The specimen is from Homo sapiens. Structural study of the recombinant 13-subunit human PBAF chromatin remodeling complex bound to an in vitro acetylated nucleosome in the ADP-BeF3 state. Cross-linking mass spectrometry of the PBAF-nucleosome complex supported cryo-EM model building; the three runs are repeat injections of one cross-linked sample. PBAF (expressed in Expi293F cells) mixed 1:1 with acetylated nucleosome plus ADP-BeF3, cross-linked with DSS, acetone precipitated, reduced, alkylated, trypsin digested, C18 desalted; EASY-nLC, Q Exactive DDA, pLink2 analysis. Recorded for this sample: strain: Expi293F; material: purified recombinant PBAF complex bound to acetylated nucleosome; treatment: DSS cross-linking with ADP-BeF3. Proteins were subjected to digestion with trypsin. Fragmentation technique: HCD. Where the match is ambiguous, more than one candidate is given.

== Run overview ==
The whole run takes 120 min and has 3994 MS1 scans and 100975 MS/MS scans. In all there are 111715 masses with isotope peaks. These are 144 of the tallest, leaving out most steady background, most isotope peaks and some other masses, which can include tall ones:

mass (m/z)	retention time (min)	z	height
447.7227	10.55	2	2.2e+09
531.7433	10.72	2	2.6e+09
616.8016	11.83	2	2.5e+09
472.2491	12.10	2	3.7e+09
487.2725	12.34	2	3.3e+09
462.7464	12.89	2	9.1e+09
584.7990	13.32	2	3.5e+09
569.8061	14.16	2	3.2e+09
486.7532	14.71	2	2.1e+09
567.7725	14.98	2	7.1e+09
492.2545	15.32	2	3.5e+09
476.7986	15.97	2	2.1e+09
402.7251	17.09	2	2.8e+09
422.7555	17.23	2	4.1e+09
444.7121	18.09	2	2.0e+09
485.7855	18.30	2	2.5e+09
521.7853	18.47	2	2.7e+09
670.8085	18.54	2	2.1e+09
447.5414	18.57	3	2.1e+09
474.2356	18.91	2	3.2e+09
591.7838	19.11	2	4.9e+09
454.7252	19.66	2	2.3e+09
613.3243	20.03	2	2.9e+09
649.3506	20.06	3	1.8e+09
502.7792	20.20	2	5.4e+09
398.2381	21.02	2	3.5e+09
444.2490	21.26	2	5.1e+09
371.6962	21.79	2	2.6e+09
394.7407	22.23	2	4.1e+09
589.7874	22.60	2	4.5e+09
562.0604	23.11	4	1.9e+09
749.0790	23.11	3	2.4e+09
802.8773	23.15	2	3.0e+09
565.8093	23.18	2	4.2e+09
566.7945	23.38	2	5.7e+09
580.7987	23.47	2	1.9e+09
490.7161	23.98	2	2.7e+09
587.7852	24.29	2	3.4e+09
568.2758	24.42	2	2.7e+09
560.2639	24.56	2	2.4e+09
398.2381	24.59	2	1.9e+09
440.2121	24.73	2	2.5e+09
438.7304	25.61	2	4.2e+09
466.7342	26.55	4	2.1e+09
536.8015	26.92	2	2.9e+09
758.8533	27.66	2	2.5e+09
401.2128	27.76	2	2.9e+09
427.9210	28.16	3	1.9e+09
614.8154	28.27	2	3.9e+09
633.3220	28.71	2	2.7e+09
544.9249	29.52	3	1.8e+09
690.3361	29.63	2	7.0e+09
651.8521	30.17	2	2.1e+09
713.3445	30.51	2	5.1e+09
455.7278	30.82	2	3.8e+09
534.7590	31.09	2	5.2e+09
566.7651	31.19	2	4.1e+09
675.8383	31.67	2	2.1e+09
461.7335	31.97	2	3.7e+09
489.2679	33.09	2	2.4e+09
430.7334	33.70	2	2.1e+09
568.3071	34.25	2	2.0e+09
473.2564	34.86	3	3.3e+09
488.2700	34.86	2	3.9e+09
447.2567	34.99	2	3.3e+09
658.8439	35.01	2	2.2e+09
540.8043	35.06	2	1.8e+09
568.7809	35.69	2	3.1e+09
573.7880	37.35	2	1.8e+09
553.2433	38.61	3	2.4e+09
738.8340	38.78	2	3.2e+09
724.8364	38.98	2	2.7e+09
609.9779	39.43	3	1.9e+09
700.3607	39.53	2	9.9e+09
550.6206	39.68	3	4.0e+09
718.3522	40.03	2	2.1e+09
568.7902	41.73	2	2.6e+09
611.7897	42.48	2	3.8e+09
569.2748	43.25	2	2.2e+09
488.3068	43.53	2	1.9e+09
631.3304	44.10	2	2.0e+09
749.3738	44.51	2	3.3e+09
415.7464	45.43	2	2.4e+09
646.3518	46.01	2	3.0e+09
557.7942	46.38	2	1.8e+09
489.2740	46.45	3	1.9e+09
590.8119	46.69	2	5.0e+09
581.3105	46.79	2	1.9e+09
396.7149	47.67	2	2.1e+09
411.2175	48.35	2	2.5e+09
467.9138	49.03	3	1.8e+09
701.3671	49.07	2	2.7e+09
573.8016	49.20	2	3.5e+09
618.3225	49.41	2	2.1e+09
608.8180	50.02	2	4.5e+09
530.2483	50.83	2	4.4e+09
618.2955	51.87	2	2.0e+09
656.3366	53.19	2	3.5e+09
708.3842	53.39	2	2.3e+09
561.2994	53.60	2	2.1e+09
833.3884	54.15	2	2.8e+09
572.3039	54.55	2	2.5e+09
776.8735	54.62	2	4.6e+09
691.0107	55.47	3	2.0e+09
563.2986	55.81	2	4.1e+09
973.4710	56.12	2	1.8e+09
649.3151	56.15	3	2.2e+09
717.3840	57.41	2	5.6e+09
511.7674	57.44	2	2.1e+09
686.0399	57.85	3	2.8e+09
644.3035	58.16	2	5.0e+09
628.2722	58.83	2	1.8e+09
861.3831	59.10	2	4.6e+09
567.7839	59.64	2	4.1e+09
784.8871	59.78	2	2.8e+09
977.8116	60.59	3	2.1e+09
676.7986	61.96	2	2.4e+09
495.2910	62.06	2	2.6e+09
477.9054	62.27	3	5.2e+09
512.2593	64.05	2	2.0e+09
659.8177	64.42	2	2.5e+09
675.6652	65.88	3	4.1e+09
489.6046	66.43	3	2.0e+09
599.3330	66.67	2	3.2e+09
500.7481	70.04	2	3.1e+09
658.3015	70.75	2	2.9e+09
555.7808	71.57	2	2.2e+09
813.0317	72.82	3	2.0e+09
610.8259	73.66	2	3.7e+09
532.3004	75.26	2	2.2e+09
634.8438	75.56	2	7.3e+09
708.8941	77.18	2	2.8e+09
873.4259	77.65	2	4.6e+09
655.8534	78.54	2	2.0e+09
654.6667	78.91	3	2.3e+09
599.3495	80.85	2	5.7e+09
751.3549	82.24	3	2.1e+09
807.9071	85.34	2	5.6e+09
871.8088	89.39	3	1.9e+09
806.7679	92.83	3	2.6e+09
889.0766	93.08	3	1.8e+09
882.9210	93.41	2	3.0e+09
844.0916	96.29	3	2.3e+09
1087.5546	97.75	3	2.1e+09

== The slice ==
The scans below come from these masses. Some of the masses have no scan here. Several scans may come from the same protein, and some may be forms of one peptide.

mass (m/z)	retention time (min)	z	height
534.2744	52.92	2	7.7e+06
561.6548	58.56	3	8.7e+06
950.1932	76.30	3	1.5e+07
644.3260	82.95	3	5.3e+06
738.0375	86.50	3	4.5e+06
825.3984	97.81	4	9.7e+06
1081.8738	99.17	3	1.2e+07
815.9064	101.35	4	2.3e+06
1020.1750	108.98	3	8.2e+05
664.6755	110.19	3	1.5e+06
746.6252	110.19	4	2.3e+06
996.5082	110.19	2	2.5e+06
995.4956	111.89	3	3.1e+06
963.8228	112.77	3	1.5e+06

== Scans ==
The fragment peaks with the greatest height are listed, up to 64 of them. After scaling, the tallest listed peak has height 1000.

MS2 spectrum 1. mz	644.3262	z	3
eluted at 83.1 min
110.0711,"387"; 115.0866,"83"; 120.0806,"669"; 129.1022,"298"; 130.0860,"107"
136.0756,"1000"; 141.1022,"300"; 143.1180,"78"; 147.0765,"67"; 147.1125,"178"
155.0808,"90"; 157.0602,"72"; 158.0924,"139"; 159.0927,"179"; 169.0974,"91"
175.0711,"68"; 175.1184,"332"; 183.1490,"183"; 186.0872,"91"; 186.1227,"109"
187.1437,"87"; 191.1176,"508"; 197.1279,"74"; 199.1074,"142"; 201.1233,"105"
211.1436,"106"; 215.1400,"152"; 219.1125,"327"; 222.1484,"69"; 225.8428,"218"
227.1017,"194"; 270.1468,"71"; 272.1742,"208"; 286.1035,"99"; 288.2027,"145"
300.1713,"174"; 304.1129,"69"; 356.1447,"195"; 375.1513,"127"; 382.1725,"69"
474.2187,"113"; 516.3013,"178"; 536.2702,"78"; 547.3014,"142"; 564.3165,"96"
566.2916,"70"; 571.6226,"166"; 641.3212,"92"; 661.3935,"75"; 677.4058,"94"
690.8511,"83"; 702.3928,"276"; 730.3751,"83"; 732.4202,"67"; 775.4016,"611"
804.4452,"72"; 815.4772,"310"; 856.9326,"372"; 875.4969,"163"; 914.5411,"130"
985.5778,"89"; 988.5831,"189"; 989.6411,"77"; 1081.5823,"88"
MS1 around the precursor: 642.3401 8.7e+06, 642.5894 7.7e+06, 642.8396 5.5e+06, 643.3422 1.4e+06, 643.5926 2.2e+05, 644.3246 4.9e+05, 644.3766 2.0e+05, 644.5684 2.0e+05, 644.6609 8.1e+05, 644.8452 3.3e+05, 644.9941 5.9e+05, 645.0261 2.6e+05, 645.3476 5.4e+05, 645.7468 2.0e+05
Annotation: [(120.0806, "immonium F"), (129.1022, "y1-18"), (130.0860, "y1-17"), (136.0756, "immonium Y"), (147.1125, "y1"), (191.1176, "a2"), (219.1125, "b2"), (356.1447, "int PEE"), (382.1725, "b3"), (564.3165, "y4"), (571.6226, "y14^3"), (677.4058, "y5"), (775.4016, "y13^2"), (856.9326, "y14^2"), (1081.5823, "y9")]
Putative IDs:
1) AFYPEEISSMVLTK[Carbamidomethyl]MK, 30%
2) AFYPEEISSMVLTKM[Carbamidomethyl]K, 5%
The site of the modification is ambiguous.

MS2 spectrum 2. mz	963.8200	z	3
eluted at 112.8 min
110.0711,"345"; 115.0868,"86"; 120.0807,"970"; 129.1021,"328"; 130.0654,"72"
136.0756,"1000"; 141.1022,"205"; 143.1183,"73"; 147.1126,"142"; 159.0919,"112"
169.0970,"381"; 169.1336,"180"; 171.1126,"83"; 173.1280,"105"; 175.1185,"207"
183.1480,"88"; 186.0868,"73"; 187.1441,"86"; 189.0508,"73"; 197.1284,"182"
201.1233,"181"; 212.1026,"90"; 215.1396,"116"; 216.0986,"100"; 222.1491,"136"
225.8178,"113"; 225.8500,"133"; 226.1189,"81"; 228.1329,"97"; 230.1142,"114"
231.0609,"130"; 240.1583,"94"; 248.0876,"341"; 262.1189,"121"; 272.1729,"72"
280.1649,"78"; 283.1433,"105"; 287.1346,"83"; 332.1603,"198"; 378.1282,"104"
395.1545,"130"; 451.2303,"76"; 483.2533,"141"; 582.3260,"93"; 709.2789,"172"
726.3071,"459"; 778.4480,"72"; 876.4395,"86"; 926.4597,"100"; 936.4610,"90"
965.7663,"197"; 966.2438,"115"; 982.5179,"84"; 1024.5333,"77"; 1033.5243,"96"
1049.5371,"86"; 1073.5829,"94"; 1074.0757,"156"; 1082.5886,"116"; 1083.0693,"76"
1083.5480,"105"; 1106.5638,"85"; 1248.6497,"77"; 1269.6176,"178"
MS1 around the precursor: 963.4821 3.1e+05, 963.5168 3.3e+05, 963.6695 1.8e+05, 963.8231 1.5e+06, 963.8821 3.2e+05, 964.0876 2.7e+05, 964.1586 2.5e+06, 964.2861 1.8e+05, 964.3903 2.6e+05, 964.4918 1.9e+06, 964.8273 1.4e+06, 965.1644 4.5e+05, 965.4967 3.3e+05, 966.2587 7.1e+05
Annotation: [(120.0807, "immonium F"), (136.0756, "immonium Y"), (141.1022, "int PA-28"), (143.1183, "int LG-28"), (169.0970, "int PA"), (169.1336, "int PV-28"), (171.1126, "int LG"), (173.1280, "int VT-28"), (186.0868, "int NA"), (187.1441, "int IT-28"), (197.1284, "int PV"), (201.1233, "int VT"), (215.1396, "int IT"), (216.0986, "int TN"), (231.0609, "y2-17"), (248.0876, "y2"), (262.1189, "int FN"), (287.1346, "int TNA"), (332.1603, "int PAY"), (378.1282, "y3-17"), (395.1545, "y3"), (582.3260, "int PVTNAV"), (709.2789, "y6-17"), (726.3071, "y6"), (876.4395, "b16^2"), (936.4610, "b8"), (982.5179, "b18^2"), (1024.5333, "b19-17^2"), (1049.5371, "b9"), (1073.5829, "b20-18^2"), (1074.0757, "b20-17^2"), (1082.5886, "b20^2"), (1106.5638, "b10"), (1269.6176, "b11")]
Putative IDs:
1) MKEIAEAYLGYPVTNAVITVPAYFND, 90%

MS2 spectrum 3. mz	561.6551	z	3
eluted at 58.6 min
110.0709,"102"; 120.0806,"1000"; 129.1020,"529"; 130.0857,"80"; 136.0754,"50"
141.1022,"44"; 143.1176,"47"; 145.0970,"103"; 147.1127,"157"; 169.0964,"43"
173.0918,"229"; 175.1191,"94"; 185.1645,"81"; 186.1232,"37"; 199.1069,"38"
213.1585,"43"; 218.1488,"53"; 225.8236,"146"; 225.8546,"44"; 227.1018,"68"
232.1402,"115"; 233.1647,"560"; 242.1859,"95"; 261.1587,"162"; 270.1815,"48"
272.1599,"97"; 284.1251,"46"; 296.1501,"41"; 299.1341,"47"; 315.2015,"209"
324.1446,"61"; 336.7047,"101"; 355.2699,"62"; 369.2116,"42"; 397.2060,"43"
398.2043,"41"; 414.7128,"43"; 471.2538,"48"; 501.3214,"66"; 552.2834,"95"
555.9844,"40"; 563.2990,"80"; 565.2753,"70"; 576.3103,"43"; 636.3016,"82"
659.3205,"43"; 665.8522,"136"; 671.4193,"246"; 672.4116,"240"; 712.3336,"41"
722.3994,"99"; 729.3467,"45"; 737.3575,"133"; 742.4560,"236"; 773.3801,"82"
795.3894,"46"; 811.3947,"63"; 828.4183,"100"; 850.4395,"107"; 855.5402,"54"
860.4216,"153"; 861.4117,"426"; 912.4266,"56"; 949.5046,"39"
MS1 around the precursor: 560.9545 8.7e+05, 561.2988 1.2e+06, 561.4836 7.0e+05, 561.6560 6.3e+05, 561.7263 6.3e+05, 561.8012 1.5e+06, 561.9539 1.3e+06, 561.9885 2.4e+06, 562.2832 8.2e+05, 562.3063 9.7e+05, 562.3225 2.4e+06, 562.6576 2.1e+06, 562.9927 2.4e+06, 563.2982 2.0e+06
Annotation: [(175.1191, "y1"), (284.1251, "b3-17"), (414.7128, "b8^2"), (471.2538, "b9^2"), (555.9844, "prec-17^3"), (671.4193, "y6"), (712.3336, "b7-17"), (729.3467, "b7"), (742.4560, "y7"), (811.3947, "b8-17"), (828.4183, "b8"), (855.5402, "y8")]
Putative IDs:
1) QATK[Carbamidomethyl]DAGVIAGLNVLR, 30%
2) QATKD[Carbamidomethyl]AGVIAGLNVLR, 5%
The site of the modification is ambiguous.

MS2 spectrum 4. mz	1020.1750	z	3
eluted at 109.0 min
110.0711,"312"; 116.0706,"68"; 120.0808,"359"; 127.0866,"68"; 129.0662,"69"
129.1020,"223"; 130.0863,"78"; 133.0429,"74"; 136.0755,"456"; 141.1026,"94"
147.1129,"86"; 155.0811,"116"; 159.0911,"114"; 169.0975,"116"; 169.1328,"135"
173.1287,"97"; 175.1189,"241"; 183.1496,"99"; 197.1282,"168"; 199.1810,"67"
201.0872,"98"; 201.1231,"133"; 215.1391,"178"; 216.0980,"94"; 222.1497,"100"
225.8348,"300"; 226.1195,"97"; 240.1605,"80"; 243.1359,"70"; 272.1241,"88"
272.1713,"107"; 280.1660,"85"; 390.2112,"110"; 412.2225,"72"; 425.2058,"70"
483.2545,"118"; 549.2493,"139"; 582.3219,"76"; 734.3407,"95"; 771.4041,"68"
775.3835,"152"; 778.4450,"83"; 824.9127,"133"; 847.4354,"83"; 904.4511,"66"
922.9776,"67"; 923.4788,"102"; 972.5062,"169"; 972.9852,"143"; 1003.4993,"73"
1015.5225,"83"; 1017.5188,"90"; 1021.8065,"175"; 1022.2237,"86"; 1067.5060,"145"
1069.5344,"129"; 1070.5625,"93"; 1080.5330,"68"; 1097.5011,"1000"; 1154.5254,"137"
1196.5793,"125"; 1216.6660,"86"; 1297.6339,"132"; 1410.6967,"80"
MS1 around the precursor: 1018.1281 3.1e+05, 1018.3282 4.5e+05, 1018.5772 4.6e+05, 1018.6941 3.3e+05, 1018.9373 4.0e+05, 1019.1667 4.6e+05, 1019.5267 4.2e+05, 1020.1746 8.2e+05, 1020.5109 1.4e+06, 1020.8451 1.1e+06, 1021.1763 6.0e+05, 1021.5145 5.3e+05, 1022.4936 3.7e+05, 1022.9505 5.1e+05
Annotation: no assignments
Putative IDs: unassigned

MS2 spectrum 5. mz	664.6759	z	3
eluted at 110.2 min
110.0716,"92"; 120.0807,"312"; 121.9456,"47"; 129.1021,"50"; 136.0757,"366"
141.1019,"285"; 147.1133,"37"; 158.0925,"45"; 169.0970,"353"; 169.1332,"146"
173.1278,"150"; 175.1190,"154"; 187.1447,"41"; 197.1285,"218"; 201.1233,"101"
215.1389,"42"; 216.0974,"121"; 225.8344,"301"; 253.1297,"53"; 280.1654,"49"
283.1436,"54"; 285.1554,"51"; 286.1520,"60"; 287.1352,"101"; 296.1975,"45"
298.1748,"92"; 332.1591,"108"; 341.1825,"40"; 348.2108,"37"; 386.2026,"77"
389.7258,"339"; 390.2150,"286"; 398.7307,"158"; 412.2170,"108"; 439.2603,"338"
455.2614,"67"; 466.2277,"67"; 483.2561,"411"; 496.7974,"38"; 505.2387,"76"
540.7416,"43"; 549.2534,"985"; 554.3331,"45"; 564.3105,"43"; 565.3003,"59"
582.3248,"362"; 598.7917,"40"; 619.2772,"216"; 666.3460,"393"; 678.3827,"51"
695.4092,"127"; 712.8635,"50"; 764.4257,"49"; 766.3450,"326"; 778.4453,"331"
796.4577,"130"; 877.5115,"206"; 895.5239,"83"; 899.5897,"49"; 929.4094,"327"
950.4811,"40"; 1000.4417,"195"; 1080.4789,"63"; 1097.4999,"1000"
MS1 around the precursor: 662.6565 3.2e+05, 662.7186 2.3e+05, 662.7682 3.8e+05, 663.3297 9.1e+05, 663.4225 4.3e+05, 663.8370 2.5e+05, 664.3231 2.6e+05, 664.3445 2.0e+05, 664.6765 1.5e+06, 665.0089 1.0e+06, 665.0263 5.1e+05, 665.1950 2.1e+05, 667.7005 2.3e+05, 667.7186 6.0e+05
Annotation: [(120.0807, "immonium F"), (136.0757, "immonium Y"), (141.1019, "int PA-28"), (158.0925, "y1-17"), (169.0970, "int PA"), (169.1332, "a2"), (173.1278, "int VT-28"), (175.1190, "y1"), (187.1447, "int IT-28"), (197.1285, "b2"), (201.1233, "int VT"), (215.1389, "int IT"), (216.0974, "int TN"), (280.1654, "b3-18"), (285.1554, "int NAV"), (286.1520, "y2-17"), (287.1352, "int TNA"), (298.1748, "b3"), (332.1591, "int PAY"), (386.2026, "int VTNA"), (390.2150, "y3"), (412.2170, "b4"), (455.2614, "a5"), (466.2277, "b5-17"), (483.2561, "b5"), (505.2387, "y4"), (540.7416, "y9-17^2"), (549.2534, "y9^2"), (554.3331, "a6"), (564.3105, "b6-18"), (565.3003, "b6-17"), (582.3248, "b6"), (598.7917, "y10^2"), (619.2772, "y5"), (678.3827, "b7-17"), (695.4092, "b7"), (766.3450, "y6"), (778.4453, "b8-18"), (796.4577, "b8"), (877.5115, "b9-18"), (895.5239, "b9"), (929.4094, "y7"), (1000.4417, "y8"), (1080.4789, "y9-17"), (1097.4999, "y9")]
Putative IDs:
1) PVTNAVITVPAYFNDSQR, 99%

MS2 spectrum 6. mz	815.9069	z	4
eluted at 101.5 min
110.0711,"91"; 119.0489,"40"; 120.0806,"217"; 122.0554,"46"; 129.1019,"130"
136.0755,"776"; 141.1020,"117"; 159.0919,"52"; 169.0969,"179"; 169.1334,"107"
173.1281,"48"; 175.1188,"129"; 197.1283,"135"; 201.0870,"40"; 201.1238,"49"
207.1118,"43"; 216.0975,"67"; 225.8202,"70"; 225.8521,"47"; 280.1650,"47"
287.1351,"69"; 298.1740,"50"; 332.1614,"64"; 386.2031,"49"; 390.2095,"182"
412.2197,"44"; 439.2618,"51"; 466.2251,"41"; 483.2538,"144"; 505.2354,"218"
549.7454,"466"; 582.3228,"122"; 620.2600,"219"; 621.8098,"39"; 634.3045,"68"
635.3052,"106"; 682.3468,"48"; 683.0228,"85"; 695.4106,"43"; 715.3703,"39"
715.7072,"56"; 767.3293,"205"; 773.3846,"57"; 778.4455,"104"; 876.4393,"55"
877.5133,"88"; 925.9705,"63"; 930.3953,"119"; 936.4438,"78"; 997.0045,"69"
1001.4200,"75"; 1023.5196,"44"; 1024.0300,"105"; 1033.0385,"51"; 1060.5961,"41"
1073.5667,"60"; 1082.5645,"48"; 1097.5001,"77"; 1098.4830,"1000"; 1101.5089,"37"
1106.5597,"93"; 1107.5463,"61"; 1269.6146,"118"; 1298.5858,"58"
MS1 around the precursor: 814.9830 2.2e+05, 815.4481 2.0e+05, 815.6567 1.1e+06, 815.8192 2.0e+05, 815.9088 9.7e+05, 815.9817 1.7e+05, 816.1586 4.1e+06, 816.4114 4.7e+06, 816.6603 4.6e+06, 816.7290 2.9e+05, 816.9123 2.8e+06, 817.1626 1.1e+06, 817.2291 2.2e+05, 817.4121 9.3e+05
Relative to scan 2, the neutral mass is about 371.16 Da heavier. Shared peaks include that scan's b8, b10, b11, b16^2 and b20^2.
Annotation: [(120.0806, "immonium F"), (136.0755, "immonium Y"), (175.1188, "y1"), (280.1650, "int PVT-18"), (287.1351, "int TNA"), (298.1740, "int PVT"), (332.1614, "int PAY"), (386.2031, "int VTNA"), (390.2095, "y3"), (412.2197, "int PVTN"), (483.2538, "int PVTNA"), (505.2354, "y4"), (582.3228, "int PVTNAV"), (635.3052, "b11^2"), (773.3846, "b7"), (876.4393, "b16^2"), (925.9705, "b17^2"), (936.4438, "b8"), (1024.0300, "b19-18^2"), (1033.0385, "b19^2"), (1073.5667, "b20-18^2"), (1082.5645, "b20^2"), (1097.5001, "y9"), (1106.5597, "b10"), (1269.6146, "b11")]
Putative IDs:
1) MKEIAEAYLGYPVTNAVITVPAYFNDSQR, 90%

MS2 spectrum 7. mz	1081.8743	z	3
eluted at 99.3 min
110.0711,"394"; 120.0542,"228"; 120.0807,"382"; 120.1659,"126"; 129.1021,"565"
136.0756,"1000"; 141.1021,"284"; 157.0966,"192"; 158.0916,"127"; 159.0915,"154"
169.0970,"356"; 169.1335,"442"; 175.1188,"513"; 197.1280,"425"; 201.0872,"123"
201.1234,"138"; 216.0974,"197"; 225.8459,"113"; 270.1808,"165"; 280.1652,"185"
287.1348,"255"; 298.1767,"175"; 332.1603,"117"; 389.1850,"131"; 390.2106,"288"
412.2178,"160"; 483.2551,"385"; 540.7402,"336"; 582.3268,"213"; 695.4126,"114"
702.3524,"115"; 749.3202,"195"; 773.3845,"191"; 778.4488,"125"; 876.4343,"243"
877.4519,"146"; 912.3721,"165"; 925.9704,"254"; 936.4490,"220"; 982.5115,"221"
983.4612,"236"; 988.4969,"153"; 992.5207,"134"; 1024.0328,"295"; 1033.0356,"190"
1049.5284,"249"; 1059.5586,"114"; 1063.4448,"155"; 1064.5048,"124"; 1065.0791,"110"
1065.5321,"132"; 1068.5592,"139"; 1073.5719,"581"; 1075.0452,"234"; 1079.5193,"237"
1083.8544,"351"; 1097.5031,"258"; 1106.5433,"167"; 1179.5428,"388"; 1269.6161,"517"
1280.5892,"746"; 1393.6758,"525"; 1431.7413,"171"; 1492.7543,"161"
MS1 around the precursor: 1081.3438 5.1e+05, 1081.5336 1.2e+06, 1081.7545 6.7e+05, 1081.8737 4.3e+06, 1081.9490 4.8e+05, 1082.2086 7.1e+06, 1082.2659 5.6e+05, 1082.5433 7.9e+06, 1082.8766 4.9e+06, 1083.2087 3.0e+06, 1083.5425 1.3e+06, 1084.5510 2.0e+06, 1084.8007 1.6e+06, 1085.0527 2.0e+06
Relative to scan 6, the neutral mass is about 17.00 Da lighter. Shared peaks include scan 6's b8, b10, b11, b16^2, b17^2, b19^2, y1 and y3.
Annotation: [(120.0807, "immonium F"), (136.0756, "immonium Y"), (141.1021, "int PA-28"), (158.0916, "y1-17"), (169.0970, "int PA"), (169.1335, "int PV-28"), (175.1188, "y1"), (197.1280, "int PV"), (201.0872, "int AE"), (201.1234, "int VT"), (216.0974, "int TN"), (280.1652, "int PVT-18"), (287.1348, "int TNA"), (298.1767, "int PVT"), (332.1603, "int PAY"), (389.1850, "b3"), (390.2106, "y3"), (412.2178, "int PVTN"), (483.2551, "int PVTNA"), (540.7402, "y9^2"), (582.3268, "int PVTNAV"), (702.3524, "b6"), (749.3202, "y6"), (773.3845, "b7"), (876.4343, "b16^2"), (925.9704, "b17^2"), (936.4490, "b8"), (982.5115, "b18^2"), (1024.0328, "b19-18^2"), (1033.0356, "b19^2"), (1049.5284, "b9"), (1063.4448, "y9-17"), (1073.5719, "b20-18^2"), (1106.5433, "b10"), (1179.5428, "y10"), (1269.6161, "b11"), (1280.5892, "y11"), (1393.6758, "y12"), (1492.7543, "y13")]
Putative IDs:
1) MKEIAEAYLGYPVTNAVITVPAYFN[Ammonia-loss]DSQR, 70%

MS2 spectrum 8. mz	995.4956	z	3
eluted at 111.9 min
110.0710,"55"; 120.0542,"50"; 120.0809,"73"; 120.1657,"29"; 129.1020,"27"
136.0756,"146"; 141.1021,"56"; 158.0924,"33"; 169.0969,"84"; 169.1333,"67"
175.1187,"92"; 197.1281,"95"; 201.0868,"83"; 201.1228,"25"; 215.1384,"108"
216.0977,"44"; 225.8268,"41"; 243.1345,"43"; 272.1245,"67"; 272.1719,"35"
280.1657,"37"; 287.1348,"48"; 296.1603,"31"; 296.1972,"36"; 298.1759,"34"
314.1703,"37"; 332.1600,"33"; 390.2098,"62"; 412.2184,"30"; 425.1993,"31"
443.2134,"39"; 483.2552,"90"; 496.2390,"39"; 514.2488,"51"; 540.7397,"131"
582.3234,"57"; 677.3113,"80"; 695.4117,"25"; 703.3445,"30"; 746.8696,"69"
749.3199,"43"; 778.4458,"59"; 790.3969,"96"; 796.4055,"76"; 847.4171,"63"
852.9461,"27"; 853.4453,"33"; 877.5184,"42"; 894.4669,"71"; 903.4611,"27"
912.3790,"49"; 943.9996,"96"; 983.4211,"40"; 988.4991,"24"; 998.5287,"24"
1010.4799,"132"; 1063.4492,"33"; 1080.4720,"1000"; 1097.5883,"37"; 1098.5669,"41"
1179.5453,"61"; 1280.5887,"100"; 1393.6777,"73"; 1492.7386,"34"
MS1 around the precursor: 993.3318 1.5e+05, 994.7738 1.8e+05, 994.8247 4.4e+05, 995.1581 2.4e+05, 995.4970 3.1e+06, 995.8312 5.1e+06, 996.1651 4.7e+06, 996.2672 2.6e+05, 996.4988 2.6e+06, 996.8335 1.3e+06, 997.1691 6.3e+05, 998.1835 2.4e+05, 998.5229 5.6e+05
Annotation: [(120.0809, "immonium F"), (136.0756, "immonium Y"), (141.1021, "int PA-28"), (158.0924, "y1-17"), (169.0969, "int PA"), (169.1333, "int PV-28"), (175.1187, "y1"), (197.1281, "int PV"), (201.0868, "int AE"), (201.1228, "int VT"), (215.1384, "a2"), (216.0977, "int TN"), (243.1345, "b2"), (272.1245, "int AEA"), (280.1657, "int PVT-18"), (287.1348, "int TNA"), (296.1603, "b3-18"), (298.1759, "int PVT"), (314.1703, "b3"), (332.1600, "int PAY"), (390.2098, "y3"), (412.2184, "int PVTN"), (425.1993, "b4-18"), (443.2134, "b4"), (483.2552, "int PVTNA"), (496.2390, "b5-18"), (514.2488, "b5"), (540.7397, "y9^2"), (582.3234, "int PVTNAV"), (677.3113, "b6"), (746.8696, "y13^2"), (749.3199, "y6"), (790.3969, "b7"), (847.4171, "b8"), (912.3790, "y7"), (983.4211, "y8"), (1010.4799, "b9"), (1063.4492, "y9-17"), (1080.4720, "y9"), (1179.5453, "y10"), (1280.5887, "y11"), (1393.6777, "y12"), (1492.7386, "b14")]
Putative IDs:
1) EIAEAYLGYPVTNAVITVPAYFN[Ammonia-loss]DSQR, 70%

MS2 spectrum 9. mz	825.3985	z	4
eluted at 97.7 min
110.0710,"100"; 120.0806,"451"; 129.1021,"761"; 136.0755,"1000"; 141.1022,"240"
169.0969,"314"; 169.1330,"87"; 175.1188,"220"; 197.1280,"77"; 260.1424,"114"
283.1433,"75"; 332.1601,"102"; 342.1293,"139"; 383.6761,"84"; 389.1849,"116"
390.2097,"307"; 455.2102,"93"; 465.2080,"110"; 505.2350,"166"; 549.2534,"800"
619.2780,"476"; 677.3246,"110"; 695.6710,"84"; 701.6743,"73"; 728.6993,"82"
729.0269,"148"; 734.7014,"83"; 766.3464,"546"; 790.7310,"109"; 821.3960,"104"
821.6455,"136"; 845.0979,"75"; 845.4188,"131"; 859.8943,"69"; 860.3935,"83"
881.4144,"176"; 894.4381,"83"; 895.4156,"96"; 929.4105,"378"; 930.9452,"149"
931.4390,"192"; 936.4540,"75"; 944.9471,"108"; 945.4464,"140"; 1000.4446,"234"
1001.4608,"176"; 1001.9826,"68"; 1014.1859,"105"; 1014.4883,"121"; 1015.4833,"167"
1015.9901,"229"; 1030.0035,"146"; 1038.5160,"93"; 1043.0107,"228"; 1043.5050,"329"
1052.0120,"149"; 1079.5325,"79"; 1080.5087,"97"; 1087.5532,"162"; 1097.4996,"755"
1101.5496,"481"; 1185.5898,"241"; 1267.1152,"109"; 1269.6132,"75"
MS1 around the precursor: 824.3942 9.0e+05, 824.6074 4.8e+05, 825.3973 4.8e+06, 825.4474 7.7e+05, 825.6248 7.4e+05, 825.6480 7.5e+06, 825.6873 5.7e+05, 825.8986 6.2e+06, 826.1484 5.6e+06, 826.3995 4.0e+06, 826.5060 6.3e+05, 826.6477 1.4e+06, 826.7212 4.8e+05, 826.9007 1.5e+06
Annotation: no assignments
Putative IDs: not identified

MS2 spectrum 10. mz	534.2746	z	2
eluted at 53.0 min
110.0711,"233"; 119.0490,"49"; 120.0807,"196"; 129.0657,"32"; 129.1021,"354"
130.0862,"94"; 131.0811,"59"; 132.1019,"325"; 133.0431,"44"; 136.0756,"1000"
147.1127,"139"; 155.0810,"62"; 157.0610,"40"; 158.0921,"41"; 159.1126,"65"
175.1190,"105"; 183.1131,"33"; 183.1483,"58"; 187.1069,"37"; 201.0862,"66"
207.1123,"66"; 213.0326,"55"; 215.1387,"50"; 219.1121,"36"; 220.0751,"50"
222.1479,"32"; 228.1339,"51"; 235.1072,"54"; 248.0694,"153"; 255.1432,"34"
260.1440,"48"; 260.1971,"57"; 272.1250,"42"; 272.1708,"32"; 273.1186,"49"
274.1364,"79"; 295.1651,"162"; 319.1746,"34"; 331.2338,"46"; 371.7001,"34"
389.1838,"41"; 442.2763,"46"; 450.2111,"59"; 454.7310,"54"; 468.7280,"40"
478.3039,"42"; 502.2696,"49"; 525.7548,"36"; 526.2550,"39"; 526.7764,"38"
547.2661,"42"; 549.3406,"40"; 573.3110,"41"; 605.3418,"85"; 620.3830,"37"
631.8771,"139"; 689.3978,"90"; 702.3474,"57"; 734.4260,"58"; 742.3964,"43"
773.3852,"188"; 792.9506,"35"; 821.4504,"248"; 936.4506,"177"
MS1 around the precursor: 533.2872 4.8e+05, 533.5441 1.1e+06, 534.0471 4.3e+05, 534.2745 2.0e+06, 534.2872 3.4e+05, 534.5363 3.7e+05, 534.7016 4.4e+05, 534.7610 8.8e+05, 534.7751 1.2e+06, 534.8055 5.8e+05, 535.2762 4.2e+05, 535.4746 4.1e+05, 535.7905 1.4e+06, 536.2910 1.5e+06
Annotation: [(132.1019, "y1"), (136.0756, "immonium Y"), (260.1440, "b2"), (272.1250, "int AEA"), (295.1651, "y2"), (389.1838, "b3"), (468.7280, "b8^2"), (502.2696, "b4"), (573.3110, "b5"), (702.3474, "b6"), (773.3852, "b7"), (936.4506, "b8")]
Putative IDs:
1) MKEIAEAYL, 99%

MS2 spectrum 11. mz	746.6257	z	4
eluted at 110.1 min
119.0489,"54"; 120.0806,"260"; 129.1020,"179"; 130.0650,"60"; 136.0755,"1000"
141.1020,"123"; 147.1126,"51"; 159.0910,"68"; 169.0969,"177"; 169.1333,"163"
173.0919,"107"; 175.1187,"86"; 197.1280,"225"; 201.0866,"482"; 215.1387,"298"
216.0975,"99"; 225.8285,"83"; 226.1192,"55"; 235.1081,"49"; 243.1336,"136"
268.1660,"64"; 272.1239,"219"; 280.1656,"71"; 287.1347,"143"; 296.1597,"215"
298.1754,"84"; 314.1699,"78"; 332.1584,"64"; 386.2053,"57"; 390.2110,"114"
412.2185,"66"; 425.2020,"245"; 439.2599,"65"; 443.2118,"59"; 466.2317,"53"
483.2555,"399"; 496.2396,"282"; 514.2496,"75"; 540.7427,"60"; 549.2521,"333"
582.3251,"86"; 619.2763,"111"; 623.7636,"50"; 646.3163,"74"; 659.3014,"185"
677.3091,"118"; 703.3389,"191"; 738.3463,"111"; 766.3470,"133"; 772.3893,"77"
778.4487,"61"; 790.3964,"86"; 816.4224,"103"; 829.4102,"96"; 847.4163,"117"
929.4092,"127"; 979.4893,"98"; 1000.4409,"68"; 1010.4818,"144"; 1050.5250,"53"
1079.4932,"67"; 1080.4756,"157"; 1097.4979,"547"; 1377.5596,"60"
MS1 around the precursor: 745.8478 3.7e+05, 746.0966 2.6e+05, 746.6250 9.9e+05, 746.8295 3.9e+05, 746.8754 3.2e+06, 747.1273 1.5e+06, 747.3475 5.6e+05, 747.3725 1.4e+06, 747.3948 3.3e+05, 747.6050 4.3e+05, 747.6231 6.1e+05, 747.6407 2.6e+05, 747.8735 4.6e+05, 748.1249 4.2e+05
Annotation: no assignments
Putative IDs: unassigned

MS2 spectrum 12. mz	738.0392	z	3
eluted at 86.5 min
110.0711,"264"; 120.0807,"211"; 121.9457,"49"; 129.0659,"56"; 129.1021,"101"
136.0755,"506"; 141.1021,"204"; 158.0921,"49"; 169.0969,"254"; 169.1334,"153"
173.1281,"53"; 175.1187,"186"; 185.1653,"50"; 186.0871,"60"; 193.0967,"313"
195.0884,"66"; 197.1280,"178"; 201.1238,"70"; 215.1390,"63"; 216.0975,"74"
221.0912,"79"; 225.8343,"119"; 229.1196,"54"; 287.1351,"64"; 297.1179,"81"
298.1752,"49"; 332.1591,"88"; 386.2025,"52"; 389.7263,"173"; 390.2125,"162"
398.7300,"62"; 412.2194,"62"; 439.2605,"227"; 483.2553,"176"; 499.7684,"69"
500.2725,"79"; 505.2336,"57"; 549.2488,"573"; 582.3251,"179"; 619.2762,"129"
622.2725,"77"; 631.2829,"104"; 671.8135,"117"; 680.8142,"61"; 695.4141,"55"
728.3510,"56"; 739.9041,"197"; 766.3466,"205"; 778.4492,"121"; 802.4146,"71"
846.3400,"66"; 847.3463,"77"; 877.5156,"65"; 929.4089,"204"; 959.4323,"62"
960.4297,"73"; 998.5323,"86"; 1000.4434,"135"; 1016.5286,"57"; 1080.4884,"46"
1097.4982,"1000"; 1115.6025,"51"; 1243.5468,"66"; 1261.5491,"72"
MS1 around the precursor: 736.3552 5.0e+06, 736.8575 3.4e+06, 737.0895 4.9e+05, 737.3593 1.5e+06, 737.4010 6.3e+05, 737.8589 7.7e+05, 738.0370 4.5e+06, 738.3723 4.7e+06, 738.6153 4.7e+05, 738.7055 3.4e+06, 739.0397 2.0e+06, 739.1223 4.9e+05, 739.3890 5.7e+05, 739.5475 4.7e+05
Relative to scan 5, this peptide measures about 220.09 Da heavier. Recurring here: that scan's y3, y4, y5, y6, y7, y8, y9 and y9^2. Moved by the same mass: that scan's b6 to 802.4146 (b8 here), b8 to 1016.5286 (b10 here), b9 to 1115.6025 (b11 here).
Annotation: [(120.0807, "immonium F"), (136.0755, "immonium Y"), (141.1021, "int PA-28"), (158.0921, "y1-17"), (169.0969, "int PA"), (169.1334, "int PV-28"), (173.1281, "int VT-28"), (175.1187, "y1"), (186.0871, "int NA"), (193.0967, "a2"), (197.1280, "int PV"), (201.1238, "int VT"), (215.1390, "int IT"), (216.0975, "int TN"), (221.0912, "b2"), (287.1351, "int TNA"), (298.1752, "int PVT"), (332.1591, "int PAY"), (386.2025, "int VTNA"), (390.2125, "y3"), (412.2194, "int PVTN"), (483.2553, "int PVTNA"), (505.2336, "y4"), (549.2488, "y9^2"), (582.3251, "int PVTNAV"), (619.2762, "y5"), (766.3466, "y6"), (802.4146, "b8"), (929.4089, "y7"), (998.5323, "b10-18"), (1000.4434, "y8"), (1016.5286, "b10"), (1097.4982, "y9"), (1115.6025, "b11")]
Putative IDs:
1) GYPVTNAVITVPAYFNDSQR, 99%

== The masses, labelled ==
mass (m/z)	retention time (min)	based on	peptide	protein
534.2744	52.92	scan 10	MKEIAEAYL	HSPA1A (or a close relative)
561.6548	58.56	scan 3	QATK[Carbamidomethyl]DAGVIAGLNVLR (only a guess)	HSPA1A (or a close relative), if the peptide is right
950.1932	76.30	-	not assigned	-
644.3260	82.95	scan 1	AFYPEEISSMVLTK[Carbamidomethyl]MK (only a guess)	HSPA1A, if the peptide is right
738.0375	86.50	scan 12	GYPVTNAVITVPAYFNDSQR	HSPA1A
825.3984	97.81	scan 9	not assigned	-
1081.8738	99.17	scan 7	MKEIAEAYLGYPVTNAVITVPAYFN[Ammonia-loss]DSQR (uncertain)	HSPA1A, if the peptide is right
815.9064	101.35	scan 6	MKEIAEAYLGYPVTNAVITVPAYFNDSQR	HSPA1A
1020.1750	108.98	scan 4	not assigned	-
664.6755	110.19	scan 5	PVTNAVITVPAYFNDSQR	HSPA1A (or a close relative)
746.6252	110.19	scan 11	not assigned	-
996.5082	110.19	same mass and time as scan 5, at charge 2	PVTNAVITVPAYFNDSQR	HSPA1A (or a close relative)
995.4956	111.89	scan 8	EIAEAYLGYPVTNAVITVPAYFN[Ammonia-loss]DSQR (uncertain)	HSPA1A, if the peptide is right
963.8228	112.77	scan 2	MKEIAEAYLGYPVTNAVITVPAYFND	HSPA1A

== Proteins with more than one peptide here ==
- Scans 2, 5, 6, 10 and 12: 5 peptides of Heat shock 70 kDa protein 1A (HSPA1A, P0DMV8). These scans cover residues 127-155 of its 641 residues. 2 of the peptides could also come from a close relative. Scans 1, 3, 7 and 8 may belong here too.